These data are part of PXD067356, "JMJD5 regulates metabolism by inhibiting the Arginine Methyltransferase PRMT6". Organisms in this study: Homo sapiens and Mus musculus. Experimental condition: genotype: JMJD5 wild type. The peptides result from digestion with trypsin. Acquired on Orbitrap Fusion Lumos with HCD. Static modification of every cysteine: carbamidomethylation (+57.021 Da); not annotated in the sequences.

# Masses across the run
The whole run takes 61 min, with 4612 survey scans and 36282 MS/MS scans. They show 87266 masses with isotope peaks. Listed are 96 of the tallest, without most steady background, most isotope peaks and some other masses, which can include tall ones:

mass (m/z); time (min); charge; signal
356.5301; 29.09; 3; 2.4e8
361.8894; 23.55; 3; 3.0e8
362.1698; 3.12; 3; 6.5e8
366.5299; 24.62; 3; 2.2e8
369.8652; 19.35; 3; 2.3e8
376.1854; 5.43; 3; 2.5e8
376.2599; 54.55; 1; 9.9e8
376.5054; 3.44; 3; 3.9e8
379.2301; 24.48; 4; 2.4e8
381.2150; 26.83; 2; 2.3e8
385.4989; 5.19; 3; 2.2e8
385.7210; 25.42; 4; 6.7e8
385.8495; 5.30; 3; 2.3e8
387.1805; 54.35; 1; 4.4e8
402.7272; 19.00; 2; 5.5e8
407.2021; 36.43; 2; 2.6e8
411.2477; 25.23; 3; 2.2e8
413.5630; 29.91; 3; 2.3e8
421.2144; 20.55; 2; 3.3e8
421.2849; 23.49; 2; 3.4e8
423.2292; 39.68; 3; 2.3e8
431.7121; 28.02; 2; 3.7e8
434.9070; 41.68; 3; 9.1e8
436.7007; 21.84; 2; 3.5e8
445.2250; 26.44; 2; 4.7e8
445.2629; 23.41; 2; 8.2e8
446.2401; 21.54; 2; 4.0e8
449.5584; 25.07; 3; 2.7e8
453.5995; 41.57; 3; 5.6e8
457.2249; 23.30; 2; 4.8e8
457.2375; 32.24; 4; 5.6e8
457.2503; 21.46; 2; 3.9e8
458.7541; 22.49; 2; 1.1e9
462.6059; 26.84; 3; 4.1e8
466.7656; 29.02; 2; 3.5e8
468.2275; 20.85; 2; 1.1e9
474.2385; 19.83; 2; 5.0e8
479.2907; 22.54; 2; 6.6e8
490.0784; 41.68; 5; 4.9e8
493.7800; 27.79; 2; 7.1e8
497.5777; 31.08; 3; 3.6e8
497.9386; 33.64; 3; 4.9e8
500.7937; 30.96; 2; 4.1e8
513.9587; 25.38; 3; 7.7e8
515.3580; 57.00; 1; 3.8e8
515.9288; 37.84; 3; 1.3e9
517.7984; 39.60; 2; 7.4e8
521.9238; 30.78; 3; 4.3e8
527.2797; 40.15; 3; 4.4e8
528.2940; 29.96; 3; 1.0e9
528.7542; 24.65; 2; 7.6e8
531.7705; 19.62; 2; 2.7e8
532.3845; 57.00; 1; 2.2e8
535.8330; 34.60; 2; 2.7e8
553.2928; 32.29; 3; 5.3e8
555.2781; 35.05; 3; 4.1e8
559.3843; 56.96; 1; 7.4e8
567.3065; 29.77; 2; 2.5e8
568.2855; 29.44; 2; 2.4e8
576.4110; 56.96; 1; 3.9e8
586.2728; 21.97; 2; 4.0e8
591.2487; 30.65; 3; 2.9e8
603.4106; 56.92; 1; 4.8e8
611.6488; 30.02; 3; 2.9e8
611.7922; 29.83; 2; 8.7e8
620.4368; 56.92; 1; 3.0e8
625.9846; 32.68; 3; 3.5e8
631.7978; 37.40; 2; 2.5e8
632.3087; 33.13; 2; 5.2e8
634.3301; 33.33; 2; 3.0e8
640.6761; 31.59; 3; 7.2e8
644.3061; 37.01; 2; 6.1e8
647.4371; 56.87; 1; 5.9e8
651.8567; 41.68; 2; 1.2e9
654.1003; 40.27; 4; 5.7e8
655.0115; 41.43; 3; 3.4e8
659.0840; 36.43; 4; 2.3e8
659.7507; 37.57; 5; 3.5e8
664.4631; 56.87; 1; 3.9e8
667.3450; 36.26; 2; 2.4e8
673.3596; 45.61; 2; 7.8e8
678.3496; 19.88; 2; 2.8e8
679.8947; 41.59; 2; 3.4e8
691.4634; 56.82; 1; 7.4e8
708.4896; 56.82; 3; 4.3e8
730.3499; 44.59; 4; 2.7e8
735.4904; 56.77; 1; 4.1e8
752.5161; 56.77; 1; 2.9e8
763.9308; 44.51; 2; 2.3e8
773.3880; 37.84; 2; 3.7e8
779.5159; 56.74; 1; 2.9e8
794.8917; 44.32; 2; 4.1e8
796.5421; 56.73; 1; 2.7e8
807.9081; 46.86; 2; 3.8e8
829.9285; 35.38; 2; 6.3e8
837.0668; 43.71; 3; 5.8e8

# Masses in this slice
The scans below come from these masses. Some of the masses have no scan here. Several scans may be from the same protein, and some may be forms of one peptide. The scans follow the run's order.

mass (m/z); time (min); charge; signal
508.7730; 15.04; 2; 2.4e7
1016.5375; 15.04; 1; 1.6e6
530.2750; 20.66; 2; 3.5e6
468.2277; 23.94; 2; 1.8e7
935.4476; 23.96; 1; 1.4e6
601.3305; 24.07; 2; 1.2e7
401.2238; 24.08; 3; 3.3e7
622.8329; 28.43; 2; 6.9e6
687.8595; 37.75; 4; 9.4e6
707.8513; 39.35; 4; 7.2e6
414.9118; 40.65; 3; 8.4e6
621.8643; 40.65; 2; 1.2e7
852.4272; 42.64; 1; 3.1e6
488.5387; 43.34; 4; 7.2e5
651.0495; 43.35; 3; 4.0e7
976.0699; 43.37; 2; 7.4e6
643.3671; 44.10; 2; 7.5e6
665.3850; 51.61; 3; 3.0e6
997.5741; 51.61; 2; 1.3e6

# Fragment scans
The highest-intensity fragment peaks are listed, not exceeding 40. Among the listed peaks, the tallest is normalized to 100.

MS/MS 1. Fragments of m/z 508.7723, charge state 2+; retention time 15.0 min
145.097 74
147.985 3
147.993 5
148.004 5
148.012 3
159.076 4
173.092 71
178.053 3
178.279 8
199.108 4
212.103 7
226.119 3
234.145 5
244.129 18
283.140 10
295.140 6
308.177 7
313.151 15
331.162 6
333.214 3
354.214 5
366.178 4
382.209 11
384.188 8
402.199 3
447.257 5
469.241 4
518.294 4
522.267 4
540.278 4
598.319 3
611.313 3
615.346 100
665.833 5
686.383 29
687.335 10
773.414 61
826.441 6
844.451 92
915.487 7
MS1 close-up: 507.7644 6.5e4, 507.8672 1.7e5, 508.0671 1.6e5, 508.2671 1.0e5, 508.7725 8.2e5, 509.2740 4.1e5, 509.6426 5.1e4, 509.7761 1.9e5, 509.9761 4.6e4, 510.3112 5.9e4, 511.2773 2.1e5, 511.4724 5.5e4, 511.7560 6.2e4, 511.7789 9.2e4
Assignments: 234.145 [y2 +SK]; 333.214 [y3 +V]; 447.257 [y4 +N]; 518.294 [y5 +A]; 615.346 [y6 +P]; 308.177 [y6++]; 686.383 [y7 +A]; 773.414 [y8 +S]; 844.451 [y9 +A]; 915.487 [y10 +A]; 173.092 [b2 +TA]; 244.129 [b3 +A]; 331.162 [b4 +S]; 402.199 [b5 +A]; 598.319 [y6-NH3]; 826.441 [y9-H2O]; 226.119 [b3-H2O]; 313.151 [b4-H2O]; 384.188 [b5-H2O]; 145.097 [a2]; 159.076 [int. AS]; 283.140 [int. PAN]; 382.209 [int. PANV]; 469.241 [int. PANVS]
Hits: {"TAASAPANVSK": "firm"}

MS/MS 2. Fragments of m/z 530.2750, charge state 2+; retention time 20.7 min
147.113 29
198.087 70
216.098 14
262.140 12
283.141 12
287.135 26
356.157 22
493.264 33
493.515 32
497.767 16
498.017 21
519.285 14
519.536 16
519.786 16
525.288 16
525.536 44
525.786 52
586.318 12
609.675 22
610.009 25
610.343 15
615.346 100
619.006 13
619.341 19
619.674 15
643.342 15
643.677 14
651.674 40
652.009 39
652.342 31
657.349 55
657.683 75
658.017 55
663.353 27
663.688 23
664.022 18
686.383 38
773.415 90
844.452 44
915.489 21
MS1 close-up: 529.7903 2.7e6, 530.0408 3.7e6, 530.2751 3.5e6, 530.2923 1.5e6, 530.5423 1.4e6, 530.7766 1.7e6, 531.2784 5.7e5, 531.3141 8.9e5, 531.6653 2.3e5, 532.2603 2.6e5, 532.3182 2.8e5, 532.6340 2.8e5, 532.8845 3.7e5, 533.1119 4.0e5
Relative to scan 1, the neutral mass is about 43.01 Da heavier. The peaks in common include scan 1's y6, y7, y8, y9 and y10. Moved by the same mass: that scan's b2 to 216.098, b3 to 287.135.
Assignments: 147.113 [y1 +K]; 615.346 [y6]; 686.383 [y7 +A]; 773.415 [y8 +S]; 844.452 [y9 +A]; 915.489 [y10 +A]; 216.098 [b2 +[Carbamyl]-TA]; 287.135 [b3 +A]; 198.087 [b2-H2O]; 356.157 [b4-H2O]; 283.141 [int. PAN]
Hits: {"[Carbamyl]-TAASAPANVSK": "good"}

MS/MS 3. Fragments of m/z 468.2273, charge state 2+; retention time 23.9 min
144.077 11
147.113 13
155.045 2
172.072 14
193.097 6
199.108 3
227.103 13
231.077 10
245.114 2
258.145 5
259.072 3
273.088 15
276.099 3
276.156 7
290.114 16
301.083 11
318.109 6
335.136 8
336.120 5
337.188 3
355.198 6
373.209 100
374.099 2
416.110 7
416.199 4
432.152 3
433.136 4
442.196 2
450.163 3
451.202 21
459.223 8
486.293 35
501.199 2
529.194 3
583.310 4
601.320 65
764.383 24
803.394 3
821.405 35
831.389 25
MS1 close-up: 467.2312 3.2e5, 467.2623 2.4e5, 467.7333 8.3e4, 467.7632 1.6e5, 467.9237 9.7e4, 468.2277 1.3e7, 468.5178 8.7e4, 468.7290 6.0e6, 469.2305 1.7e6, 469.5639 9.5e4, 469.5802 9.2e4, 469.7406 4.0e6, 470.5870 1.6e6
Assignments: 147.113 [y1 +K]; 276.156 [y2 +E]; 373.209 [y3 +P]; 486.293 [y4 +L]; 601.320 [y5 +D]; 764.383 [y6 +Y]; 821.405 [y7 +G]; 172.072 [b2 +NG]; 335.136 [b3 +Y]; 450.163 [b4 +D]; 258.145 [y2-H2O]; 355.198 [y3-H2O]; 583.310 [y5-H2O]; 803.394 [y7-H2O]; 155.045 [b2-NH3]; 318.109 [b3-NH3]; 432.152 [b4-H2O]; 433.136 [b4-NH3]; 144.077 [a2]; 459.223 [p-H2O++]; 199.108 [int. PE-CO]; 227.103 [int. PE]; 336.120 [int. GYD]
Hits: {"NGYDLPEK": "firm"}

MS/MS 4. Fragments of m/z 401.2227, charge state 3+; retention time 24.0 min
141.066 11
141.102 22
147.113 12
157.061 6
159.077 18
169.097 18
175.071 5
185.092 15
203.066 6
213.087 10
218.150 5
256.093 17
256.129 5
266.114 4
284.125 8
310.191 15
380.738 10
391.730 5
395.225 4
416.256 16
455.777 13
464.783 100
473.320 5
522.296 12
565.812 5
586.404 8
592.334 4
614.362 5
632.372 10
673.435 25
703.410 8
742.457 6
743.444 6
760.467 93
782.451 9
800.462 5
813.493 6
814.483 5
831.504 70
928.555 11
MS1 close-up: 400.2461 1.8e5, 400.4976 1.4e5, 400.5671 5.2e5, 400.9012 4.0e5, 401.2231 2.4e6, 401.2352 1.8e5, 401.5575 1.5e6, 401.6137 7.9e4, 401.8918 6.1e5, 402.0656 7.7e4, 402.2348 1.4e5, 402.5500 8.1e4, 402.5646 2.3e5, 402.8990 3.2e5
Assignments: 147.113 [y1 +K]; 218.150 [y2 +A]; 473.320 [y4 +RV]; 586.404 [y5 +L]; 673.435 [y6 +S]; 760.467 [y7 +S]; 380.738 [y7++]; 831.504 [y8 +A]; 416.256 [y8++]; 928.555 [y9 +P]; 464.783 [y9++]; 310.191 [y9+++]; 522.296 [y10++ +D]; 565.812 [y11++ +S]; 159.077 [b2 +AS]; 742.457 [y7-H2O]; 743.444 [y7-NH3]; 813.493 [y8-H2O]; 814.483 [y8-NH3]; 455.777 [y9-H2O++]; 141.066 [b2-H2O]; 256.093 [b3-H2O]; 141.102 [int. PA-CO]; 157.061 [int. SS-H2O]; 169.097 [int. PA]; 175.071 [int. SS]; 185.092 [int. DP-CO]; 203.066 [int. SD]; 213.087 [int. DP]; 256.129 [int. PAS]; 284.125 [int. DPA]
Hits: {"ASDPASSLRVAK": "firm"}

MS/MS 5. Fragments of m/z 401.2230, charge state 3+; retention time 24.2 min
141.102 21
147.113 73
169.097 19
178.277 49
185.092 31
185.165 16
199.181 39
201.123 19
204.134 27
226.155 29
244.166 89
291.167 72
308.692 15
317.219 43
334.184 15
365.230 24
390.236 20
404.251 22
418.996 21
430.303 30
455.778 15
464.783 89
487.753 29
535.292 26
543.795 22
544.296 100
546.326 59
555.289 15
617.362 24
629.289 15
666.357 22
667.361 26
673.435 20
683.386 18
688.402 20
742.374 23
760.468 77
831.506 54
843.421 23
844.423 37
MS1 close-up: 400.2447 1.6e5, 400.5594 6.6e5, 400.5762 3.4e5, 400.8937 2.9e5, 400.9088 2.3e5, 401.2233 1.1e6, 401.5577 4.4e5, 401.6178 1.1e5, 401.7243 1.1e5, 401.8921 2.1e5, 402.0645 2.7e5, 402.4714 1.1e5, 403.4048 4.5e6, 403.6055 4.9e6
Same precursor as scan 4 and at about the same time. The peaks in common include that scan's y1, y6, y7, y8 and y9++.
Assignments: 147.113 [y1 +K]; 317.219 [y3 +VA]; 673.435 [y6 +SLR]; 760.468 [y7 +S]; 831.506 [y8 +A]; 464.783 [y9++ +P]; 201.123 [y2-NH3]; 455.778 [y9-H2O++]
Hits: {"ASDPASSLRVAK": "firm"}

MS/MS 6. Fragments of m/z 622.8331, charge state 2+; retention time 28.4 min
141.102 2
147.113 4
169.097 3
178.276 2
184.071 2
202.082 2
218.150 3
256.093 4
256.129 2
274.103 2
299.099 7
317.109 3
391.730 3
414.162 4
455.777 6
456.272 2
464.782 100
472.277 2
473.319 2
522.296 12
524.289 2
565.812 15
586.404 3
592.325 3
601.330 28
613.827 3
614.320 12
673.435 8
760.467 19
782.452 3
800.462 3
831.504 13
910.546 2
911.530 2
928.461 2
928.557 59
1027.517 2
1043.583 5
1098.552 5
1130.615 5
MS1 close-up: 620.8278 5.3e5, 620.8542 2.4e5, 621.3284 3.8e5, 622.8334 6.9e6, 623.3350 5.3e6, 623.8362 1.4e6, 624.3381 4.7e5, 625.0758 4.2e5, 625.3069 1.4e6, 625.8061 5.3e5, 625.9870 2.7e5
Relative to scan 5, the neutral mass is about 43.00 Da heavier. The peaks in common include that scan's y1, y6, y7, y8 and y9++.
Assignments: 147.113 [y1 +K]; 218.150 [y2 +A]; 473.319 [y4 +RV]; 586.404 [y5 +L]; 673.435 [y6 +S]; 760.467 [y7 +S]; 831.504 [y8 +A]; 928.557 [y9 +P]; 464.782 [y9++]; 1043.583 [y10 +D]; 522.296 [y10++]; 1130.615 [y11 +S]; 565.812 [y11++]; 202.082 [b2 +[Carbamyl]-AS]; 317.109 [b3 +D]; 414.162 [b4 +P]; 1027.517 [b10]; 1098.552 [b11 +A]; 910.546 [y9-H2O]; 911.530 [y9-NH3]; 455.777 [y9-H2O++]; 456.272 [y9-NH3++]; 184.071 [b2-H2O]; 299.099 [b3-H2O]; 613.827 [p-H2O++]; 614.320 [p-NH3++]; 141.102 [int. PA-CO]; 169.097 [int. PA]; 256.129 [int. PAS]
Hits: {"[Carbamyl]-ASDPASSLRVAK": "fair"}

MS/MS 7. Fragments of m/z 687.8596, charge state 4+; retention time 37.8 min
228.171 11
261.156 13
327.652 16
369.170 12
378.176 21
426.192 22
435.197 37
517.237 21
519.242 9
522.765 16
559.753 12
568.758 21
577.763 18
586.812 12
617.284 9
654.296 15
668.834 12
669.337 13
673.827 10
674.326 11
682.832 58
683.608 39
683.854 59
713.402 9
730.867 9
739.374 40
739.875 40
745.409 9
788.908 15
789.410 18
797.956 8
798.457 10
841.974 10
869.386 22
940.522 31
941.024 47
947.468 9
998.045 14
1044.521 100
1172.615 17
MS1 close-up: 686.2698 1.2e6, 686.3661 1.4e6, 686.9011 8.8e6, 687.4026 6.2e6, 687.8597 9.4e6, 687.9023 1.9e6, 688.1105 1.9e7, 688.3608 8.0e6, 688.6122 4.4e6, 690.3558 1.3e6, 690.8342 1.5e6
Assignments: 261.156 [y2 +NK]; 519.242 [y4 +EE]; 745.409 [y6 +LL]; 947.468 [y8 +SD]; 1044.521 [y9 +P]; 522.765 [y9++]; 1172.615 [y10 +K]; 586.812 [y10++]; 797.956 [y14++]; 940.522 [y17++ +PTS]; 517.237 [b5]; 654.296 [b6 +H]; 327.652 [b6++]; 378.176 [b7++ +T]; 869.386 [b8 +N]; 435.197 [b8++]; 577.763 [b11++ +PTS]; 682.832 [b13++ +PL]; 739.374 [b14++ +L]; 788.908 [b15++ +V]; 369.170 [b7-H2O++]; 426.192 [b8-H2O++]; 568.758 [b11-H2O++]; 617.284 [b12-H2O++]; 673.827 [b13-H2O++]; 730.867 [b14-NH3++]; 683.608 [p-NH3++++]; 228.171 [int. VK]; 674.326 [b13-H2O++ M+1]; 683.854 [p-NH3++++ M+1]; 739.875 [b14++ M+1]; 789.410 [b15++ M+1]; 798.457 [y14++ M+1]; 941.024 [y17++ M+1]
Hits: {"RTGSDHTNPTSPLLVKPSDLLEENK": "firm"}

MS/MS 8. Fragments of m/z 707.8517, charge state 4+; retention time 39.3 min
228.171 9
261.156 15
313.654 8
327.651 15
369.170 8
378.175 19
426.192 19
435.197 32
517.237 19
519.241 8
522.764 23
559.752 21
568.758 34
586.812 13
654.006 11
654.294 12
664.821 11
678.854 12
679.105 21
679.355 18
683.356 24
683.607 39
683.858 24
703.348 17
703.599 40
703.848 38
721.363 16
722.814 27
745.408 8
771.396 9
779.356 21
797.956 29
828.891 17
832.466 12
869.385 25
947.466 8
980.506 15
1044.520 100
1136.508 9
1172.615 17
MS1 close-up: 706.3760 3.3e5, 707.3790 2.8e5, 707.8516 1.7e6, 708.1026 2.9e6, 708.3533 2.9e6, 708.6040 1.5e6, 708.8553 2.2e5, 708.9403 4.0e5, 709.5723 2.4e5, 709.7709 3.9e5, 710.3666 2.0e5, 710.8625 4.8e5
Compared with scan 7, the neutral mass is about 79.97 Da heavier. The peaks in common include scan 7's y4, y6, y8, y9, y9++, y10, y10++ and y14++. Moved by the same mass, divided by the ion's charge: scan 7's b13++ to 722.814, b14++ to 779.356, b15++ to 828.891, y17++ to 980.506.
Assignments: 261.156 [y2 +NK]; 519.241 [y4 +EE]; 745.408 [y6 +LL]; 947.466 [y8 +SD]; 1044.520 [y9 +P]; 522.764 [y9++]; 1172.615 [y10 +K]; 586.812 [y10++]; 797.956 [y14++]; 980.506 [y17++ +PTS[Phospho]]; 654.006 [y17+++]; 771.396 [y20+++ +HTN]; 517.237 [b5]; 654.294 [b6 +H]; 327.651 [b6++]; 378.175 [b7++ +T]; 869.385 [b8 +N]; 435.197 [b8++]; 722.814 [b13++]; 779.356 [b14++ +L]; 828.891 [b15++ +V]; 832.466 [y15-H3PO4++]; 369.170 [b7-H2O++]; 426.192 [b8-H2O++]; 1136.508 [b11-H3PO4]; 568.758 [b11-H3PO4++]; 683.356 [p-H3PO4++++]; 703.348 [p-H2O++++]; 703.599 [p-NH3++++]; 228.171 [int. VK]; 683.607 [p-H3PO4++++ M+1]; 683.858 [p-H3PO4++++ M+2]; 703.848 [p-NH3++++ M+1]
Hits: {"RTGSDHTNPTS[Phospho]PLLVKPSDLLEENK": "firm"}

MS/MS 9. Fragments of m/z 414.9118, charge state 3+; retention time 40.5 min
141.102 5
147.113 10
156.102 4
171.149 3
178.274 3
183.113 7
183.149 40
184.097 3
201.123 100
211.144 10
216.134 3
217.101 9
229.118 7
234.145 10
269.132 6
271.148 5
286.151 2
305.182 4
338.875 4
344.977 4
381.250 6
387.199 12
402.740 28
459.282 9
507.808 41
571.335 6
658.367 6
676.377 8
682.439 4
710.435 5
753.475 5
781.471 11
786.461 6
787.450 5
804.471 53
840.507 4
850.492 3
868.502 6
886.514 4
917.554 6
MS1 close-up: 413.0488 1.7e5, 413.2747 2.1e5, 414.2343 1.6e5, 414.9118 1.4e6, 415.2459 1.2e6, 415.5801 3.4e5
Assignments: 147.113 [y1 +K]; 234.145 [y2 +S]; 305.182 [y3 +A]; 804.471 [y7]; 402.740 [y7++]; 917.554 [y8 +L]; 459.282 [y8++]; 507.808 [y9++ +P]; 338.875 [y9+++]; 229.118 [b2 +DL]; 216.134 [y2-H2O]; 786.461 [y7-H2O]; 787.450 [y7-NH3]; 201.123 [a2]; 183.149 [int. LP-CO]; 211.144 [int. LP]; 571.335 [int. PRFVA]; 658.367 [int. PRFVAS]; 710.435 [int. PLPRFV]
Hits: {"DLPLPRFVASK": "firm"}

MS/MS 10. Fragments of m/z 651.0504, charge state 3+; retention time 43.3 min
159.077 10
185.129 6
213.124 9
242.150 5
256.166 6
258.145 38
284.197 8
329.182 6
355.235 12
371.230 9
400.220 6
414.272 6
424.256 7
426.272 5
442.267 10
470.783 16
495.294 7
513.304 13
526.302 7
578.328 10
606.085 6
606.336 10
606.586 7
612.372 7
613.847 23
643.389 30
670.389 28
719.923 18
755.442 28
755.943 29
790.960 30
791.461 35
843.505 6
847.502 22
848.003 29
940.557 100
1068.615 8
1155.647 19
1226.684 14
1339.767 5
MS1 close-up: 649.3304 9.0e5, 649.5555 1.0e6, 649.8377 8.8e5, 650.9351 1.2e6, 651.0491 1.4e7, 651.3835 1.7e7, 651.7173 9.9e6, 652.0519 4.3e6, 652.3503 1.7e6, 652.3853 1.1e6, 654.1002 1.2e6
Assignments: 643.389 [y6]; 843.505 [y8 +SI]; 940.557 [y9 +P]; 470.783 [y9++]; 1068.615 [y10 +Q]; 1155.647 [y11 +S]; 578.328 [y11++]; 1226.684 [y12 +A]; 613.847 [y12++]; 1339.767 [y13 +L]; 670.389 [y13++]; 719.923 [y14++ +V]; 755.442 [y15++ +A]; 790.960 [y16++ +A]; 847.502 [y17++ +L]; 159.077 [b2 +TG]; 258.145 [b3 +V]; 371.230 [b4 +L]; 442.267 [b5 +A]; 513.304 [b6 +A]; 612.372 [b7 +V]; 526.302 [y10-NH3++]; 424.256 [b5-H2O]; 495.294 [b6-H2O]; 414.272 [a5]; 185.129 [int. LA]; 242.150 [int. AAV]; 256.166 [int. LAA]; 284.197 [int. VLA]; 355.235 [int. VLAA]; 400.220 [int. LASQ]; 755.943 [y15++ M+1]; 791.461 [y16++ M+1]; 848.003 [y17++ M+1]
Hits: {"TGVLAAVLASQPSIPRSVGK": "firm"}

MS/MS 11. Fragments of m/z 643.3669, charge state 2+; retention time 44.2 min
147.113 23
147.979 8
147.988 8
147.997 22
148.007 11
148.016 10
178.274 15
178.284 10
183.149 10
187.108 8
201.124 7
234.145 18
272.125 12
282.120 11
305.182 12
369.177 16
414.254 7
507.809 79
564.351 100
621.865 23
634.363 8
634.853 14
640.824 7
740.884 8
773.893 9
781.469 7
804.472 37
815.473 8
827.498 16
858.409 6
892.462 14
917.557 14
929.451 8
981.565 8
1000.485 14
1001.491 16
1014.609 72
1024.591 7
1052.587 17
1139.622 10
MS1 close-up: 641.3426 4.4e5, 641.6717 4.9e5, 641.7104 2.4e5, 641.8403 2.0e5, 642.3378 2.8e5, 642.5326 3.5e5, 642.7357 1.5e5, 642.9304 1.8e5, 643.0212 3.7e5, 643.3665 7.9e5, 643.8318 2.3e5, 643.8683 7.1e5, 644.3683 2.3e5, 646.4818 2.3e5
Relative to scan 9, the neutral mass is about 43.01 Da heavier. Recurring here: that scan's y1, y2, y3, y7, y8 and y9++. Moved by the same mass: that scan's b2 to 272.125.
Assignments: 147.113 [y1 +K]; 234.145 [y2 +S]; 305.182 [y3 +A]; 804.472 [y7]; 917.557 [y8 +L]; 1014.609 [y9 +P]; 507.809 [y9++]; 564.351 [y10++ +L]; 272.125 [b2 +[Carbamyl]-DL]; 369.177 [b3 +P]; 1052.587 [b9]; 1139.622 [b10 +S]; 1024.591 [a9]; 634.363 [p-H2O++]; 634.853 [p-NH3++]
Hits: {"[Carbamyl]-DLPLPRFVASK": "good"}

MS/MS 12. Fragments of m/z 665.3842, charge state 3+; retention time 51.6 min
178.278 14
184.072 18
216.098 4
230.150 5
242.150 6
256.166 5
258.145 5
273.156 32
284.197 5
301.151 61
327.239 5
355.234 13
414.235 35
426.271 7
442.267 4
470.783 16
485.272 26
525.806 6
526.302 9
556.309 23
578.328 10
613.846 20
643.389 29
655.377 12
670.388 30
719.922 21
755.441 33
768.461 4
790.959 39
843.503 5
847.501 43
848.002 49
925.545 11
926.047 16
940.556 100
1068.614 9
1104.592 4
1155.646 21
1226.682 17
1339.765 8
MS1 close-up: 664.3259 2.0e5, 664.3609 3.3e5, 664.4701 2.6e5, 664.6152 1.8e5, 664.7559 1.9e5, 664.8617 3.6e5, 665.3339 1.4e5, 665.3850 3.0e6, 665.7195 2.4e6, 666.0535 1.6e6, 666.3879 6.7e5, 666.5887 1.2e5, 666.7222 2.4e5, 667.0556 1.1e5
Against scan 10, this peptide measures about 43.00 Da heavier. Shared peaks include that scan's y12, y12++, y13, y13++, y14++, y15++, y16++ and y17++. Shifted by that mass: that scan's b3 to 301.151, b4 to 414.235, b5 to 485.272, b6 to 556.309, b7 to 655.377.
Assignments: 643.389 [y6]; 843.503 [y8 +SI]; 940.556 [y9 +P]; 470.783 [y9++]; 1068.614 [y10 +Q]; 1155.646 [y11 +S]; 578.328 [y11++]; 1226.682 [y12 +A]; 613.846 [y12++]; 1339.765 [y13 +L]; 670.388 [y13++]; 719.922 [y14++ +V]; 755.441 [y15++ +A]; 790.959 [y16++ +A]; 847.501 [y17++ +L]; 925.545 [y19++ +GV]; 301.151 [b3 +[Carbamyl]-TGV]; 414.235 [b4 +L]; 485.272 [b5 +A]; 556.309 [b6 +A]; 655.377 [b7 +V]; 768.461 [b8 +L]; 525.806 [y10-H2O++]; 526.302 [y10-NH3++]; 184.072 [b2-H2O]; 273.156 [a3]; 216.098 [int. SQ]; 242.150 [int. AAV]; 256.166 [int. LAA]; 284.197 [int. VLA]; 355.234 [int. VLAA]; 848.002 [y17++ M+1]; 926.047 [y19++ M+1]
Hits: {"[Carbamyl]-TGVLAAVLASQPSIPRSVGK": "good"}

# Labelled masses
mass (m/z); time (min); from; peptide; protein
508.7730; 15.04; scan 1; TAASAPANVSK; REPS1
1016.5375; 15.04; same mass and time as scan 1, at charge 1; TAASAPANVSK; REPS1
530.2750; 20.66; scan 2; [Carbamyl]-TAASAPANVSK; REPS1
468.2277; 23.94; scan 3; NGYDLPEK; REPS1
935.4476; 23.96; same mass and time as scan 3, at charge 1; NGYDLPEK; REPS1
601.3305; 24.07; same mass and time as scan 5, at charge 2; ASDPASSLRVAK; REPS1
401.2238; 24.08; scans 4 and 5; ASDPASSLRVAK; REPS1
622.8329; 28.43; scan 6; [Carbamyl]-ASDPASSLRVAK (uncertain); REPS1, if the peptide is right
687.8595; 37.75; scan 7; RTGSDHTNPTSPLLVKPSDLLEENK; REPS1
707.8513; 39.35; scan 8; RTGSDHTNPTS[Phospho]PLLVKPSDLLEENK; REPS1
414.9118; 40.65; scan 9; DLPLPRFVASK; REPS1
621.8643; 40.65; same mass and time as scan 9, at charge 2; DLPLPRFVASK; REPS1
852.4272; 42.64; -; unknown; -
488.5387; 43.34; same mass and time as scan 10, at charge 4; TGVLAAVLASQPSIPRSVGK; REPS1
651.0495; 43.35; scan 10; TGVLAAVLASQPSIPRSVGK; REPS1
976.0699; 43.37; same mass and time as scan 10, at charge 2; TGVLAAVLASQPSIPRSVGK; REPS1
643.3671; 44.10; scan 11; [Carbamyl]-DLPLPRFVASK; REPS1
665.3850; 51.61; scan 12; [Carbamyl]-TGVLAAVLASQPSIPRSVGK; REPS1
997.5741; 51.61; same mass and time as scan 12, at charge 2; [Carbamyl]-TGVLAAVLASQPSIPRSVGK; REPS1

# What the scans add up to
- Scans 1, 2, 3, 4, 5, 7, 8, 9, 10, 11 and 12: 6 peptides of RalBP1-associated Eps domain-containing protein 1 (REPS1, Q96D71). These scans cover residues 95-105, 355-362, 472-496, 661-672, 681-691 and 724-743 of its 796 residues. Scan 6 may belong here too.